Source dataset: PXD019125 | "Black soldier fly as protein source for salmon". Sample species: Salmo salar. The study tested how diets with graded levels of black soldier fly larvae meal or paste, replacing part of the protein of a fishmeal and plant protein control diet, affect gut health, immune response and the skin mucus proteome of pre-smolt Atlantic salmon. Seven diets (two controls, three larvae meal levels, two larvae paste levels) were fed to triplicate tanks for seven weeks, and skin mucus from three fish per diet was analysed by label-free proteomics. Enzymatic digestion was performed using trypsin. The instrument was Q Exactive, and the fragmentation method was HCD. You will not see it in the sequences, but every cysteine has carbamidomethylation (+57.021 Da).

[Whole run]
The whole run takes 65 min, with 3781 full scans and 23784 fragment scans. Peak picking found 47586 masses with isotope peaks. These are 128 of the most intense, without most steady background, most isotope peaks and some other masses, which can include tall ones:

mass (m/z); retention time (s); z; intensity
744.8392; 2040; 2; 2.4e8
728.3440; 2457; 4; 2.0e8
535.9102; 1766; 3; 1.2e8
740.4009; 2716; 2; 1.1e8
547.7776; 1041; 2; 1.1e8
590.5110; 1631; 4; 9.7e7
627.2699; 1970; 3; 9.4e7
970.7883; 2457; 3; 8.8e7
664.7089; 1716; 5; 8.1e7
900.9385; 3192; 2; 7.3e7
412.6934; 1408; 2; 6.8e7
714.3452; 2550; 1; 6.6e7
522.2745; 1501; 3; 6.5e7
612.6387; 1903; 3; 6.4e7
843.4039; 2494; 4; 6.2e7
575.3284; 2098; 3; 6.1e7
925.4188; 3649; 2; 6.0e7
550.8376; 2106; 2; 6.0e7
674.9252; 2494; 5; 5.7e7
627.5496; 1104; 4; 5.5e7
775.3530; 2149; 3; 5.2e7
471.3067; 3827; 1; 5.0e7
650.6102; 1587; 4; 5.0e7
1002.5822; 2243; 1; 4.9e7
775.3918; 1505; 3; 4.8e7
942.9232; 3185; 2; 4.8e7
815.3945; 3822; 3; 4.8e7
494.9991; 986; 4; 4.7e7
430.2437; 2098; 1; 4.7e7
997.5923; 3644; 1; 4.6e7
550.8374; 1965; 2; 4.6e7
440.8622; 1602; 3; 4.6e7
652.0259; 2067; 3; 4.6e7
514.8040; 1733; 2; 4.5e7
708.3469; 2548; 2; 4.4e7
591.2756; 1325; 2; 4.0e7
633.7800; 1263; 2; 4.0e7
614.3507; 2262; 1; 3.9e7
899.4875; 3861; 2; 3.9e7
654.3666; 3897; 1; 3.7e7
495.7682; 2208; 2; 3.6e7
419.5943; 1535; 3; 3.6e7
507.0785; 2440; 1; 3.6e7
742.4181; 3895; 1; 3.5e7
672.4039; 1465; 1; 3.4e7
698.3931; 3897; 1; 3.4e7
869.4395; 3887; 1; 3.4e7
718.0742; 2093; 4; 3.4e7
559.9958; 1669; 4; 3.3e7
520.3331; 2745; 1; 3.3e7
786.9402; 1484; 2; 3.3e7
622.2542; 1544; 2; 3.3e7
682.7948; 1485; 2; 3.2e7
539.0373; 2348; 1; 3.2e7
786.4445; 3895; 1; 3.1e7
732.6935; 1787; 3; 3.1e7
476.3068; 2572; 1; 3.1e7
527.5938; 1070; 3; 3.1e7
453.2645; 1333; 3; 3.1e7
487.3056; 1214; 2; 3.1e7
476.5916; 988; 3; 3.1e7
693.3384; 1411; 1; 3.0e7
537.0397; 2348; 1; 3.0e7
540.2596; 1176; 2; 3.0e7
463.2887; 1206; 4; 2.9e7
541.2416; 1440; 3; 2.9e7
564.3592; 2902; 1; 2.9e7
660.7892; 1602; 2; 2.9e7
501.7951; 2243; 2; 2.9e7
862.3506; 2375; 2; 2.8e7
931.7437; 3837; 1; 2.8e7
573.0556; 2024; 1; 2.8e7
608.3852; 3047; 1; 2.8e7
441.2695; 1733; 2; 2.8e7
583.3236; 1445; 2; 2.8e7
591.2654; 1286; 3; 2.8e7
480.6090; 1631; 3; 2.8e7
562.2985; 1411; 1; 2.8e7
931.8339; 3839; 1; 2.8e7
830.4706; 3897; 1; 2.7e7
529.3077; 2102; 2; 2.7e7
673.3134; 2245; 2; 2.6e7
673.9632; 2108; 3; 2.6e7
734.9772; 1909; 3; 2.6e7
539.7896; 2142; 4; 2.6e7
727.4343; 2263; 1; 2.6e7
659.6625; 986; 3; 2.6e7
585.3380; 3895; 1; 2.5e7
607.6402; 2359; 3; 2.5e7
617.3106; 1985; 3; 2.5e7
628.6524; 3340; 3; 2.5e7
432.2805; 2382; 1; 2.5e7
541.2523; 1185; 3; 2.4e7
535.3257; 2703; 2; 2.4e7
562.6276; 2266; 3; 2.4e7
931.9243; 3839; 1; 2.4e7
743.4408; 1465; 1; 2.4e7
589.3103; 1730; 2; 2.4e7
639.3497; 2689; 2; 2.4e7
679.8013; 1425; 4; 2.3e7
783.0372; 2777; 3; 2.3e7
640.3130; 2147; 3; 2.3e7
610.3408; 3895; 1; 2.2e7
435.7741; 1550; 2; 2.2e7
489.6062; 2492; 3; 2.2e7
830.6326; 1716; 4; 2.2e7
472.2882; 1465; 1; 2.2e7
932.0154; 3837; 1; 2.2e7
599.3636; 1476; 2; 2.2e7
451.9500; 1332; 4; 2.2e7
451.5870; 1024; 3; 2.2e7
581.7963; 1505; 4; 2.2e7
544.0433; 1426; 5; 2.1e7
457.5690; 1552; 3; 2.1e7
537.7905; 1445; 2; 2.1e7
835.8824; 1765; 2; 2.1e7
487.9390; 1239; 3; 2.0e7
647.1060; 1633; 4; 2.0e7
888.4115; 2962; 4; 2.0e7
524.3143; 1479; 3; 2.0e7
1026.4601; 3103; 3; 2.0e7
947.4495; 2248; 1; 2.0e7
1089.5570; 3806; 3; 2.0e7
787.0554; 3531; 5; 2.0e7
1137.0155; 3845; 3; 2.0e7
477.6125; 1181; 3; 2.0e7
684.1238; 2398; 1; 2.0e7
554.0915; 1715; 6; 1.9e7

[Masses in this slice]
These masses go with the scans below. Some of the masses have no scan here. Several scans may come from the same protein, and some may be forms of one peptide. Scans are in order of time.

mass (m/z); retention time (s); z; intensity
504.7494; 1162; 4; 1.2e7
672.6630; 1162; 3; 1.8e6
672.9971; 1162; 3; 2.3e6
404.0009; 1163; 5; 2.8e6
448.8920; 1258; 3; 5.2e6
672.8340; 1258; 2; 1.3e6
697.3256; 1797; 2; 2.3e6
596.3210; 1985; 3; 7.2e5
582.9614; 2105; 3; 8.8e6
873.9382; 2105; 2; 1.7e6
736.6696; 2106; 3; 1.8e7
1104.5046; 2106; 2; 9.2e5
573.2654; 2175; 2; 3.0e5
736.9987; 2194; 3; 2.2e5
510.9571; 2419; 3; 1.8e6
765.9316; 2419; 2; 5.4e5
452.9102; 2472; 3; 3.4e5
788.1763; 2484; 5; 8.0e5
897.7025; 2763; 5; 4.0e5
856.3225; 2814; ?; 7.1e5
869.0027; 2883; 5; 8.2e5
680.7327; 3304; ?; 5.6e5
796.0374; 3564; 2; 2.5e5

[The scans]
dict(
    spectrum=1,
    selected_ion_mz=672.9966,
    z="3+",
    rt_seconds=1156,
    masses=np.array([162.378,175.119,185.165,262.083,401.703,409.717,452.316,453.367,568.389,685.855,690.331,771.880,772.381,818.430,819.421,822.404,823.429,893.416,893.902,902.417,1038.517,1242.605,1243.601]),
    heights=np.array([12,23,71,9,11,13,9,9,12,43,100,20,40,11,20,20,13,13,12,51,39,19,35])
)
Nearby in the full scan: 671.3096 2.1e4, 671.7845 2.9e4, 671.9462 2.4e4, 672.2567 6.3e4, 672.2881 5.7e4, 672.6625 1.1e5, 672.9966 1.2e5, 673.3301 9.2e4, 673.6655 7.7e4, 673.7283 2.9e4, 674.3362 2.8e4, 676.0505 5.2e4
Proposed sequence: VLCTGDKGFGYKGSSFHR picked at isotope +1
Posterior probability: 0.99
From: Peptidyl-prolyl cis-trans isomerase (ppia1, B5DG94)
Fragment ions: 175.119 (y1); 185.165 (a2); 409.717 (y7^2); 685.855 (y12^2); 690.331 (y6); 771.880 (y14^2); 772.381 (y14^2 13C); 818.430 (y7); 822.404 (y15^2); 893.416 (y16-H2O^2); 893.902 (y16-NH3^2); 902.417 (y16^2); 1038.517 (y9); 1242.605 (y11); 1243.601 (y11 13C)

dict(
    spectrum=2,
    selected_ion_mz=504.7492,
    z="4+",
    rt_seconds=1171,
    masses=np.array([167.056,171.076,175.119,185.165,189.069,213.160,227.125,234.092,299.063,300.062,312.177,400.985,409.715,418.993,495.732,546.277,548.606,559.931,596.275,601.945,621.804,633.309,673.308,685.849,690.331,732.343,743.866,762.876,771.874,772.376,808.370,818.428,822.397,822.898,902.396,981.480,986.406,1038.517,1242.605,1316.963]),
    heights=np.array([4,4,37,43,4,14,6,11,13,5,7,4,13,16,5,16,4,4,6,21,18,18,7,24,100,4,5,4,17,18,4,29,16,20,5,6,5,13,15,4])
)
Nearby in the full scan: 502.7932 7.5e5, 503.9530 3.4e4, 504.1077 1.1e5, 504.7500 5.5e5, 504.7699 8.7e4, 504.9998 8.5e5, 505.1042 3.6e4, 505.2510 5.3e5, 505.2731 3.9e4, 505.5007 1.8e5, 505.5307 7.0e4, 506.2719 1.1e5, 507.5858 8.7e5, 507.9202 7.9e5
Proposed sequence: VLCTGDKGFGYKGSSFHR
Posterior probability: 0.99
From: Peptidyl-prolyl cis-trans isomerase (ppia1, B5DG94)
Fragment ions: 175.119 (y1); 185.165 (a2); 213.160 (b2); 312.177 (y2); 409.715 (y7^2); 546.277 (y4); 548.606 (y15^3); 601.945 (y16^3); 621.804 (y11^2); 633.309 (y5); 673.308 (y6-NH3); 685.849 (y12^2); 690.331 (y6); 762.876 (y14-H2O^2); 771.874 (y14^2); 772.376 (y14^2 13C); 818.428 (y7); 822.397 (y15^2); 822.898 (y15^2 13C); 981.480 (y8); 1038.517 (y9); 1242.605 (y11)

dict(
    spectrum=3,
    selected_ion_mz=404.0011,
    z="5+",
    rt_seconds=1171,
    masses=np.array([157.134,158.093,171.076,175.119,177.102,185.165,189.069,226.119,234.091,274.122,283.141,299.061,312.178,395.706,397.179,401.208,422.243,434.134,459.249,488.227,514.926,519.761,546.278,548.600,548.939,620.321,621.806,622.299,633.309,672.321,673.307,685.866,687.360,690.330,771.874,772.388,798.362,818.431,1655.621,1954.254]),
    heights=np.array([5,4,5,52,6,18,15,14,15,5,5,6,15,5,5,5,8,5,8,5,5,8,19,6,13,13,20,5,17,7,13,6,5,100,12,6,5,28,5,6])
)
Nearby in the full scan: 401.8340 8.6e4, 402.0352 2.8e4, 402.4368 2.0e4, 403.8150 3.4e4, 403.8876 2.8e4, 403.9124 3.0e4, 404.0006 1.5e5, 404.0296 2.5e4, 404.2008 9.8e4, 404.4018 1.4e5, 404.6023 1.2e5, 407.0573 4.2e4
The same neutral mass as scan 2, at another charge and at about the same time. Shared peaks include scan 2's y2, y4, y5, y6, y7, y11^2, y14^2 and y15^3.
Proposed sequence: VLCTGDKGFGYKGSSFHR
Posterior probability: 0.99
From: Peptidyl-prolyl cis-trans isomerase (ppia1, B5DG94)
Fragment ions: 158.093 (y1-NH3); 175.119 (y1); 185.165 (a2); 274.122 (int LC); 312.178 (y2); 401.208 (y7-NH3^2); 434.134 (int CTGD); 459.249 (y3); 514.926 (y14^3); 519.761 (y9^2); 546.278 (y4); 548.600 (y15^3); 621.806 (y11^2); 633.309 (y5); 672.321 (y6-H2O); 673.307 (y6-NH3); 690.330 (y6); 771.874 (y14^2); 818.431 (y7)

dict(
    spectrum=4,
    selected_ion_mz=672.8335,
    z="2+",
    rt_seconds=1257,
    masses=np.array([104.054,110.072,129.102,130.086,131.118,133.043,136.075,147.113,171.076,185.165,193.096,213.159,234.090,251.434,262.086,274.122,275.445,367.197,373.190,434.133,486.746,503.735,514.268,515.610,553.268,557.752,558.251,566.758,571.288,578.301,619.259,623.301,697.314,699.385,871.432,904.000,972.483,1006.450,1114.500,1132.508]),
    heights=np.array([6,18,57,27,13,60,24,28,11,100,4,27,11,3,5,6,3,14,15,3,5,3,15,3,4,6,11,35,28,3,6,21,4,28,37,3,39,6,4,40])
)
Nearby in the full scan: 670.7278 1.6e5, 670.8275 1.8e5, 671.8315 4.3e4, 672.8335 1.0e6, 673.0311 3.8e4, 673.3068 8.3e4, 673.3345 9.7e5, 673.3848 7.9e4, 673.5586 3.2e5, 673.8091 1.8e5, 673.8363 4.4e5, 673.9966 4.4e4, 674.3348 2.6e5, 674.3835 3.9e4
Relative to scan 2, this peptide measures about 671.32 Da lighter. Recurring here: that scan's b2. Shifted by that mass, divided by the ion's charge: that scan's y7 to 147.113 (y1 here), y9 to 367.197 (y3 here), y11 to 571.288 (y5 here), y15^2 to 486.746 (y9^2 here).
Proposed sequence: VLCTGDKGFGYK
Posterior probability: 0.99
From: Peptidyl-prolyl cis-trans isomerase (ppia1, B5DG94)
Fragment ions: 129.102 (y1-H2O); 130.086 (y1-NH3); 133.043 (immonium C(cam)); 136.075 (immonium Y); 147.113 (y1); 185.165 (a2); 213.159 (b2); 234.090 (int CT-CO); 262.086 (int CT); 274.122 (int LC); 367.197 (y3); 373.190 (b3); 434.133 (int CTGD); 486.746 (y9^2); 514.268 (y4); 557.752 (y10-H2O^2); 558.251 (y10-NH3^2); 566.758 (y10^2); 571.288 (y5); 623.301 (y11^2); 699.385 (y6); 871.432 (y8); 972.483 (y9); 1114.500 (y10-H2O); 1132.508 (y10)

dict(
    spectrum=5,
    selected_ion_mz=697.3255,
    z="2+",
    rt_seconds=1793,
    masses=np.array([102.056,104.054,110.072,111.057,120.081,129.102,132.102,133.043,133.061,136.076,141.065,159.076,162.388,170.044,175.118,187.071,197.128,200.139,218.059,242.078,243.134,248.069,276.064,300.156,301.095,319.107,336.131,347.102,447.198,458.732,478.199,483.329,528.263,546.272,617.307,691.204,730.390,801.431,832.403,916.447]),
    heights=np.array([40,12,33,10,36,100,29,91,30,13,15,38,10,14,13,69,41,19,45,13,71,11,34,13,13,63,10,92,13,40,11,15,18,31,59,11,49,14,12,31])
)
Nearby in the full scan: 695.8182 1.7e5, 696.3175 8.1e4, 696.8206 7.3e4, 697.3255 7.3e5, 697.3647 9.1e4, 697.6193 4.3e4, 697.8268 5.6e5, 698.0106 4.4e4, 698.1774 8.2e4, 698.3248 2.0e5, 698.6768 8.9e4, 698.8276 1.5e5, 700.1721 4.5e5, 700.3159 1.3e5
Proposed sequence: CSAKVAIADCGEL
Posterior probability: 0.99
From: Peptidyl-prolyl cis-trans isomerase (ppia1, B5DG94)
Fragment ions: 102.056 (immonium E); 132.102 (y1); 133.043 (a1); 141.065 (int SA-H2O); 159.076 (int SA); 187.071 (int AD); 200.139 (int AK); 218.059 (int CG); 243.134 (y2-H2O); 248.069 (b2); 276.064 (int DC); 300.156 (y3-H2O); 301.095 (b3-H2O); 319.107 (b3); 347.102 (int ADC); 447.198 (b4); 458.732 (b9^2); 478.199 (y4); 528.263 (b5-H2O); 546.272 (b5); 617.307 (b6); 730.390 (b7); 801.431 (b8); 916.447 (b9)

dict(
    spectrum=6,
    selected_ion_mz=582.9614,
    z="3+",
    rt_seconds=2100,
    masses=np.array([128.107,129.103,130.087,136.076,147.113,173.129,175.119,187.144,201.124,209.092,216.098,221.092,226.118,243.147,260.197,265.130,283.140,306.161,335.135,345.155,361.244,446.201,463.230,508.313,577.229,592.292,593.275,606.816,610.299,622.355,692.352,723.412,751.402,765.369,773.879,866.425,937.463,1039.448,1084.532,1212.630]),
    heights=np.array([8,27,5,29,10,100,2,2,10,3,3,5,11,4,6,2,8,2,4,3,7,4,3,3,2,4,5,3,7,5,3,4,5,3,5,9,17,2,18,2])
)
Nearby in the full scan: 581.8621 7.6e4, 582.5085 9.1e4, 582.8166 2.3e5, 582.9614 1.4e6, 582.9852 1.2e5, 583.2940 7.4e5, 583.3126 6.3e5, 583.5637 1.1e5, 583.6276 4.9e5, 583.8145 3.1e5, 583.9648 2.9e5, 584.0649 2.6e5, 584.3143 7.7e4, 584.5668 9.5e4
Proposed sequence: SIYGNKFADENFTLK
Posterior probability: 0.99
From: Peptidyl-prolyl cis-trans isomerase (ppia1, B5DG94)
Fragment ions: 129.103 (y1-H2O); 130.087 (y1-NH3); 136.076 (immonium Y); 147.113 (y1); 173.129 (a2); 201.124 (b2); 221.092 (int YG); 243.147 (int NK); 260.197 (y2); 335.135 (int YGN); 361.244 (y3); 463.230 (int YGNK); 508.313 (y4); 606.816 (y10^2); 622.355 (y5); 692.352 (y12^2); 751.402 (y6); 765.369 (y13-NH3^2); 773.879 (y13^2); 866.425 (y7); 937.463 (y8); 1084.532 (y9); 1212.630 (y10)

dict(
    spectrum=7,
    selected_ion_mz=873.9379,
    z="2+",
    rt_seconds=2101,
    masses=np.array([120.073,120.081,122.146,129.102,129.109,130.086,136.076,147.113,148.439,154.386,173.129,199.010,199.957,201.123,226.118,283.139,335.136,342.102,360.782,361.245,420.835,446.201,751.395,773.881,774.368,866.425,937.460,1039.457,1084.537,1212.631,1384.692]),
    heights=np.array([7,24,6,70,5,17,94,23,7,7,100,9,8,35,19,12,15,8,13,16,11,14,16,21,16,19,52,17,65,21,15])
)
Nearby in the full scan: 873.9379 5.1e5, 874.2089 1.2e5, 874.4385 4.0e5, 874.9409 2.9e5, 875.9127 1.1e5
Same neutral mass as scan 6, in a different charge state and at about the same time. Shared peaks include that scan's y1, y3, y6, y7, y8, y9, y10 and y13^2.
Proposed sequence: SIYGNKFADENFTLK
Posterior probability: 0.99
From: Peptidyl-prolyl cis-trans isomerase (ppia1, B5DG94)
Fragment ions: 120.081 (immonium F); 129.102 (y1-H2O); 130.086 (y1-NH3); 136.076 (immonium Y); 147.113 (y1); 173.129 (a2); 201.123 (b2); 335.136 (int YGN); 361.245 (y3); 751.395 (y6); 773.881 (y13^2); 866.425 (y7); 937.460 (y8); 1084.537 (y9); 1212.631 (y10)

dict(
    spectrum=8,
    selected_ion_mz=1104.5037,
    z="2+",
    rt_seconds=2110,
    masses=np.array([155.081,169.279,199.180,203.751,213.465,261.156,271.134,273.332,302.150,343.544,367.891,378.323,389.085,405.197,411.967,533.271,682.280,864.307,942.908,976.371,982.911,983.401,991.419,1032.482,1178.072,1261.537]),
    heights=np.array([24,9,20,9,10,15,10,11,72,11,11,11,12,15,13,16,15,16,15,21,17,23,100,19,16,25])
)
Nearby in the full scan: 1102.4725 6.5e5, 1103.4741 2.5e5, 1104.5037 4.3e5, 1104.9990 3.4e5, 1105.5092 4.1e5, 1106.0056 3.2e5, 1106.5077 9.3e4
Proposed sequence: IIPGFMCQGGDFTNHNGTGGK
Posterior probability: 0.90
From: Peptidyl-prolyl cis-trans isomerase (ppia1, B5DG94)
Fragment ions: 155.081 (int PG); 199.180 (a2); 261.156 (y3); 302.150 (int PGF); 533.271 (y6); 942.908 (y18^2); 982.911 (y19-NH3^2); 991.419 (y19^2); 1032.482 (y10); 1261.537 (y13)

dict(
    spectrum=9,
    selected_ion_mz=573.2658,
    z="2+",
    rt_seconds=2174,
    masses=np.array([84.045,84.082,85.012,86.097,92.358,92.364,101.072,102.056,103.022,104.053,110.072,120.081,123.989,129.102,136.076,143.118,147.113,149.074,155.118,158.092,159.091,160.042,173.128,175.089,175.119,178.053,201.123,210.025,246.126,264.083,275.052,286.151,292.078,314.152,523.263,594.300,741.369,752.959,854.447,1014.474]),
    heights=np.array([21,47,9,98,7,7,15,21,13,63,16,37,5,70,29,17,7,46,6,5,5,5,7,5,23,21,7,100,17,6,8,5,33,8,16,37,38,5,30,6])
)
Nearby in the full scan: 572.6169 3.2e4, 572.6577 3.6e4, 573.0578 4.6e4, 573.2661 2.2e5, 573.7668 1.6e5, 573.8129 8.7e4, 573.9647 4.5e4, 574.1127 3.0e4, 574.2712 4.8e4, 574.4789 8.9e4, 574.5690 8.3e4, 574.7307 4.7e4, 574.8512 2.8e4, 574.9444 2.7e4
Proposed sequence: MCLFAGYQR
Posterior probability: 0.99
From: Heterogeneous nuclear ribonucleoprotein U (LOC106608119, A0A1S3SAG0)
Fragment ions: 84.045 (immonium Q-NH3); 86.097 (immonium L/I); 101.072 (immonium Q); 104.053 (immonium M); 120.081 (immonium F); 136.076 (immonium Y); 158.092 (y1-NH3); 175.119 (y1); 264.083 (a2); 286.151 (y2-NH3); 292.078 (b2); 523.263 (y4); 594.300 (y5); 741.369 (y6); 854.447 (y7); 1014.474 (y8)

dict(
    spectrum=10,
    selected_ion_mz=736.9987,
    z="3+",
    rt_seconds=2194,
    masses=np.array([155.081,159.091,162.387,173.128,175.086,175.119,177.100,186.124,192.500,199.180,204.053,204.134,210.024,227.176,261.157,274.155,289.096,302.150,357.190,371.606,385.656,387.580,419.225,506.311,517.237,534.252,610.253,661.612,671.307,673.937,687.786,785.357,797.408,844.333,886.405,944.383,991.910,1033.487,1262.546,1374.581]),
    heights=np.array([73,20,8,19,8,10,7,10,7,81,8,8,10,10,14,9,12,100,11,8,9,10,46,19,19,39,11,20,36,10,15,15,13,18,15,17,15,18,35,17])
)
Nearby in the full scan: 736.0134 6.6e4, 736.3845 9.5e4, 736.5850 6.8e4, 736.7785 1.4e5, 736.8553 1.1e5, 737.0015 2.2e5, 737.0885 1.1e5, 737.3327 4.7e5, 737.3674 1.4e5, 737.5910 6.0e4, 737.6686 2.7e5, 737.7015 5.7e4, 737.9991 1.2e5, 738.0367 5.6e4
Against scan 8, the neutral mass is about 0.98 Da heavier. Shared peaks include scan 8's y3. Moved by the same mass, divided by the ion's charge: scan 8's y6 to 534.252, y10 to 1033.487, y13 to 1262.546, y19^2 to 991.910.
Proposed sequence: IIPGFMCQGGDFTNHN(+0.98)GTGGK
Posterior probability: 0.98
From: Peptidyl-prolyl cis-trans isomerase (ppia1, B5DG94)
Fragment ions: 155.081 (int PG); 186.124 (y2-H2O); 199.180 (a2); 204.134 (y2); 227.176 (b2); 261.157 (y3); 289.096 (int CQ); 302.150 (int PGF); 419.225 (y5); 517.237 (y10^2); 534.252 (y6); 661.612 (y19^3); 671.307 (y7); 785.357 (y8); 886.405 (y9); 991.910 (y19^2); 1033.487 (y10); 1262.546 (y13)

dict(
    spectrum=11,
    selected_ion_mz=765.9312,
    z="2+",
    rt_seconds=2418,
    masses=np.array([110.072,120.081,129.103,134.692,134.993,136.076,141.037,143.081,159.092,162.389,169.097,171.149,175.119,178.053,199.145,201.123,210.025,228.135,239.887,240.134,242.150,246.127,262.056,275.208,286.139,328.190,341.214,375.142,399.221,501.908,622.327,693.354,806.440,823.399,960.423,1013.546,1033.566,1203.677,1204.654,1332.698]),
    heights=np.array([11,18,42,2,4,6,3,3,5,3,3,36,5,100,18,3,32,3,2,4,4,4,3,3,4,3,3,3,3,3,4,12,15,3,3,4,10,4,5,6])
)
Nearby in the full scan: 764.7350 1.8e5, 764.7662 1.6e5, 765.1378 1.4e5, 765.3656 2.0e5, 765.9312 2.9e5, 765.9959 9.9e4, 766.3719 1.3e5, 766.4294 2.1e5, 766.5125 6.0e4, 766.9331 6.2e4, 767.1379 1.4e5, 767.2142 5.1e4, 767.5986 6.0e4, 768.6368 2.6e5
Proposed sequence: VVEGLNIIASMEKK
Posterior probability: 0.99
From: Peptidyl-prolyl cis-trans isomerase (ppia1, B5DG94)
Fragment ions: 129.103 (y1-H2O); 171.149 (a2); 199.145 (b2); 275.208 (y2); 286.139 (int VEG); 328.190 (b3); 622.327 (y5); 693.354 (y6); 806.440 (y7); 1033.566 (y9); 1203.677 (y11); 1332.698 (y12)

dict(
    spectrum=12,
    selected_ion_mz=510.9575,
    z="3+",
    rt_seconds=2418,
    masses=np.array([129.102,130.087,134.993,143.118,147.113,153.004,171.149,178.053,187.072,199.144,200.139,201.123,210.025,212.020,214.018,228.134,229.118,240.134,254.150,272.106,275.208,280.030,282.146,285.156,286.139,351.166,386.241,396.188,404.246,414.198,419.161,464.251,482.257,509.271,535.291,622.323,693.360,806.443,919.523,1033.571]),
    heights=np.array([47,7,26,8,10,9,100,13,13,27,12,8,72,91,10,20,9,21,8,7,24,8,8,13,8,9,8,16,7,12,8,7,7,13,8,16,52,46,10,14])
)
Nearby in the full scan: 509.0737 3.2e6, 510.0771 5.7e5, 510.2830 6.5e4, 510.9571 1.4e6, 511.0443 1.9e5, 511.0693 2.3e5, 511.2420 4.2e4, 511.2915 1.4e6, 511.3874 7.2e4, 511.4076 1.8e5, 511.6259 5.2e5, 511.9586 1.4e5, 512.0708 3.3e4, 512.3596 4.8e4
The same neutral mass as scan 11, at another charge and at about the same time. Shared peaks include that scan's b2, y2, y5, y6, y7 and y9.
Proposed sequence: VVEGLNIIASMEKK
Posterior probability: 0.99
From: Peptidyl-prolyl cis-trans isomerase (ppia1, B5DG94)
Fragment ions: 129.102 (y1-H2O); 130.087 (y1-NH3); 147.113 (y1); 171.149 (a2); 187.072 (int EG); 199.144 (b2); 200.139 (int LN-CO); 201.123 (int VE-CO); 228.134 (int LN); 229.118 (int VE); 275.208 (y2); 285.156 (int GLN); 286.139 (int VEG); 386.241 (y3-H2O); 404.246 (y3); 414.198 (int EGLN); 419.161 (int ASME); 535.291 (y4); 622.323 (y5); 693.360 (y6); 806.443 (y7); 919.523 (y8); 1033.571 (y9)

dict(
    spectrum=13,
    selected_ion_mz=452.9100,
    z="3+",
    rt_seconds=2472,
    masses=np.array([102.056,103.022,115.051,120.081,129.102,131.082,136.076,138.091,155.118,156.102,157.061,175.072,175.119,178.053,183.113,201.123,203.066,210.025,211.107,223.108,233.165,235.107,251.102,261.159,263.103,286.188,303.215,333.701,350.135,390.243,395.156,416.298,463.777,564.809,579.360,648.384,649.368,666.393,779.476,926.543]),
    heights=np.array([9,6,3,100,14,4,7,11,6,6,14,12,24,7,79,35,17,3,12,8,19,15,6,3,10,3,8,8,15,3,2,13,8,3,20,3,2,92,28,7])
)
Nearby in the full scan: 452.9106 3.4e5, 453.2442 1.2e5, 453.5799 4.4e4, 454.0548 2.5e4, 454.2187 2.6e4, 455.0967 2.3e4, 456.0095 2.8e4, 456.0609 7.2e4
Proposed sequence: EVSDFISYLKR
Posterior probability: 0.99
From: Protein disulfide-isomerase (pdia3, D0QEL0)
Fragment ions: 102.056 (a1); 120.081 (immonium F); 136.076 (immonium Y); 175.072 (int SD-CO); 175.119 (y1); 201.123 (a2); 203.066 (int SD); 211.107 (b2-H2O); 223.108 (int SY-CO); 233.165 (int FI-CO); 235.107 (int DF-CO); 251.102 (int SY); 261.159 (int FI); 263.103 (int DF); 286.188 (y2-NH3); 303.215 (y2); 333.701 (y5^2); 350.135 (int SDF); 390.243 (y6^2); 416.298 (y3); 463.777 (y7^2); 564.809 (y9^2); 579.360 (y4); 648.384 (y5-H2O); 649.368 (y5-NH3); 666.393 (y5); 779.476 (y6); 926.543 (y7)

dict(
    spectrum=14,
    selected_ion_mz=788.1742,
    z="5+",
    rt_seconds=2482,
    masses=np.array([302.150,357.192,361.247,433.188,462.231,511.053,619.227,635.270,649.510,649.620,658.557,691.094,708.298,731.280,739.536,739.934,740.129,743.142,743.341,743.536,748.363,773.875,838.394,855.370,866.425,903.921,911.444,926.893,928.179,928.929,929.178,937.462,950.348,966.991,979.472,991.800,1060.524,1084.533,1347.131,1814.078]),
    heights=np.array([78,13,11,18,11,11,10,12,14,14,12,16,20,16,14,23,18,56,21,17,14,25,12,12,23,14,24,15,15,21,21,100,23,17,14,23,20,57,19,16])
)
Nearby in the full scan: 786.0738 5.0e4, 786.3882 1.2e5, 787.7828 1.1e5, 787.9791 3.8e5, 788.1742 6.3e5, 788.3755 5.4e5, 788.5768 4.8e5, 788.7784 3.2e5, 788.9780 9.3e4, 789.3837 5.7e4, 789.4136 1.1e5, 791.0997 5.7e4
Proposed sequence: IIPGFMCQGGDFTNHNGTGGKSIYGNKFADENFTLK picked at isotope +1
Posterior probability: 0.30
Other contenders: IIPGFMCQGGDFTNHN(+0.98)GTGGKSIYGNKFADENFTLK (0.20); something else (0.50)
Either deamidation, or the instrument picked a heavier isotope.
From: Peptidyl-prolyl cis-trans isomerase (ppia1, B5DG94), if the peptide is right
Fragment ions under the best match: 302.150 (int PGF); 361.247 (y3); 433.188 (int PGFM); 462.231 (int KFAD); 773.875 (y13^2); 866.425 (y7); 937.462 (y8); 1084.533 (y9)

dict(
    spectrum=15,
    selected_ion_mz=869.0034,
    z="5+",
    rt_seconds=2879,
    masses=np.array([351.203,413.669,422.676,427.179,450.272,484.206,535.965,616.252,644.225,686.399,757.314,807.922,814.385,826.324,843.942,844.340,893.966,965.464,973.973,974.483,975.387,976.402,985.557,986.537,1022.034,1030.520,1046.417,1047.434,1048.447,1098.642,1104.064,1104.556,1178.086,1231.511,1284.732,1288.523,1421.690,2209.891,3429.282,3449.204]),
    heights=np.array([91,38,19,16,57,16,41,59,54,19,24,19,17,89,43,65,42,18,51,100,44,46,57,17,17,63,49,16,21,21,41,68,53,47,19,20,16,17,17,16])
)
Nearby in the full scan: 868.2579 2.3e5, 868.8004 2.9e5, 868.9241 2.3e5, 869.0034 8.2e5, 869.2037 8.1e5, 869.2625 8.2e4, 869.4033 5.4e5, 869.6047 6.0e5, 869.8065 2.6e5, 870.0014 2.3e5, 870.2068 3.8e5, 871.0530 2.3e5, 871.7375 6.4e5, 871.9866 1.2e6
Proposed sequence: HTGMGCLSMANAGPNTN(+0.98)GSQFFICTANTDWLNGKHVVFGK
Posterior probability: 0.45
Other contenders: HTGMGCLSMANAGPNTNGSQFFICTANTDWLNGKHVVFGK picked at isotope +1 (0.40); something else (0.15)
Either deamidation, or the instrument picked a heavier isotope.
From: Peptidyl-prolyl cis-trans isomerase (ppia1, B5DG94)
Fragment ions under the best match: 351.203 (y3); 413.669 (b8-H2O^2); 422.676 (b8^2); 427.179 (b4); 450.272 (y4); 484.206 (b5); 616.252 (b12^2); 644.225 (b6); 686.399 (y6); 757.314 (b7); 807.922 (y14^2); 826.324 (b8-H2O); 844.340 (b8); 893.966 (y16^2); 965.464 (y17-NH3^2); 973.973 (y17^2); 974.483 (y17^2 13C); 975.387 (b9); 985.557 (y9); 1030.520 (y18^2); 1046.417 (b10); 1098.642 (y10); 1104.064 (y19^2); 1231.511 (b12); 1284.732 (y11); 1288.523 (b13); 1421.690 (y25^2)

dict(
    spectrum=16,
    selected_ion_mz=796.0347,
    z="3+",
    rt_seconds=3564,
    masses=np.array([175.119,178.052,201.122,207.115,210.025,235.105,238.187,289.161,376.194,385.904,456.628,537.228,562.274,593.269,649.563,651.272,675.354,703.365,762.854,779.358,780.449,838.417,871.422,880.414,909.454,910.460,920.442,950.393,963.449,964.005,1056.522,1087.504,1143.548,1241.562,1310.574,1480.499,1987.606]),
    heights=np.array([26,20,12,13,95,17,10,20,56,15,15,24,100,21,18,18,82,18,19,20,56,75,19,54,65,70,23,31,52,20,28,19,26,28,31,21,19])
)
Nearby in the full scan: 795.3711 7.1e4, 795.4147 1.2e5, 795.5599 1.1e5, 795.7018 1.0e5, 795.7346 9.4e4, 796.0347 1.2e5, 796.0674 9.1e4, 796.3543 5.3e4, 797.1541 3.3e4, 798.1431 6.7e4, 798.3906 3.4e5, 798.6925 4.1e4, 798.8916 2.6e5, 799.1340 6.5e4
Proposed sequence: DRYSASSLTMESFAYLWSGGR picked at isotope +2
Posterior probability: 0.90
From: Heterogeneous nuclear ribonucleoprotein U (LOC106608119, A0A1S3SAG0)
Fragment ions: 175.119 (y1); 201.122 (int SL); 235.105 (int SF); 289.161 (y3); 376.194 (y4); 562.274 (y5); 593.269 (b5); 675.354 (y6); 838.417 (y7); 880.414 (b8); 909.454 (y8); 910.460 (y8 13C); 963.449 (b9-H2O); 1056.522 (y9); 1143.548 (y10); 1310.574 (b12-H2O)

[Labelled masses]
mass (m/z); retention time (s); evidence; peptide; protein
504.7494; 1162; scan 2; VLCTGDKGFGYKGSSFHR; ppia1
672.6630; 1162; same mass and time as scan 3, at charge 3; VLCTGDKGFGYKGSSFHR; ppia1
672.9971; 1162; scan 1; VLCTGDKGFGYKGSSFHR picked at isotope +1; ppia1
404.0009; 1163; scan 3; VLCTGDKGFGYKGSSFHR; ppia1
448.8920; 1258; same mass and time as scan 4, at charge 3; VLCTGDKGFGYK; ppia1
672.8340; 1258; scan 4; VLCTGDKGFGYK; ppia1
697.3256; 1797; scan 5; CSAKVAIADCGEL; ppia1
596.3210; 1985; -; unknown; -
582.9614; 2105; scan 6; SIYGNKFADENFTLK; ppia1
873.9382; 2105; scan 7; SIYGNKFADENFTLK; ppia1
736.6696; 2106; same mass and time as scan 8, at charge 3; IIPGFMCQGGDFTNHNGTGGK; ppia1
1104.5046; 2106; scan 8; IIPGFMCQGGDFTNHNGTGGK; ppia1
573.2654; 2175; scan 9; MCLFAGYQR; Heterogeneous nuclear ribonucleoprotein U (A0A1S3SAG0)
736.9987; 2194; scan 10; IIPGFMCQGGDFTNHN(+0.98)GTGGK; ppia1
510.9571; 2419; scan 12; VVEGLNIIASMEKK; ppia1
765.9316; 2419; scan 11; VVEGLNIIASMEKK; ppia1
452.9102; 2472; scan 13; EVSDFISYLKR; pdia3
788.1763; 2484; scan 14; IIPGFMCQGGDFTNHNGTGGKSIYGNKFADENFTLK picked at isotope +1 (only a guess); ppia1, if the peptide is right
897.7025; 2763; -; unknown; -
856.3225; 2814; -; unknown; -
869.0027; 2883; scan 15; HTGMGCLSMANAGPNTN(+0.98)GSQFFICTANTDWLNGKHVVFGK (uncertain); ppia1
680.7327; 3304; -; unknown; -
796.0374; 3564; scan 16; DRYSASSLTMESFAYLWSGGR picked at isotope +2; Heterogeneous nuclear ribonucleoprotein U (A0A1S3SAG0)

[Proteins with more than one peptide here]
- Scans 1, 2, 3, 4, 5, 6, 7, 8, 10, 11, 12 and 15: 7 peptides of Peptidyl-prolyl cis-trans isomerase (ppia1, B5DG94). These scans cover residues 38-145 and 152-164 of its 164 residues. Scan 14 may belong here too.
- Scans 9 and 16: 2 peptides of Heterogeneous nuclear ribonucleoprotein U (LOC106608119, A0A1S3SAG0). These scans cover residues 229-249 and 518-526 of its 918 residues.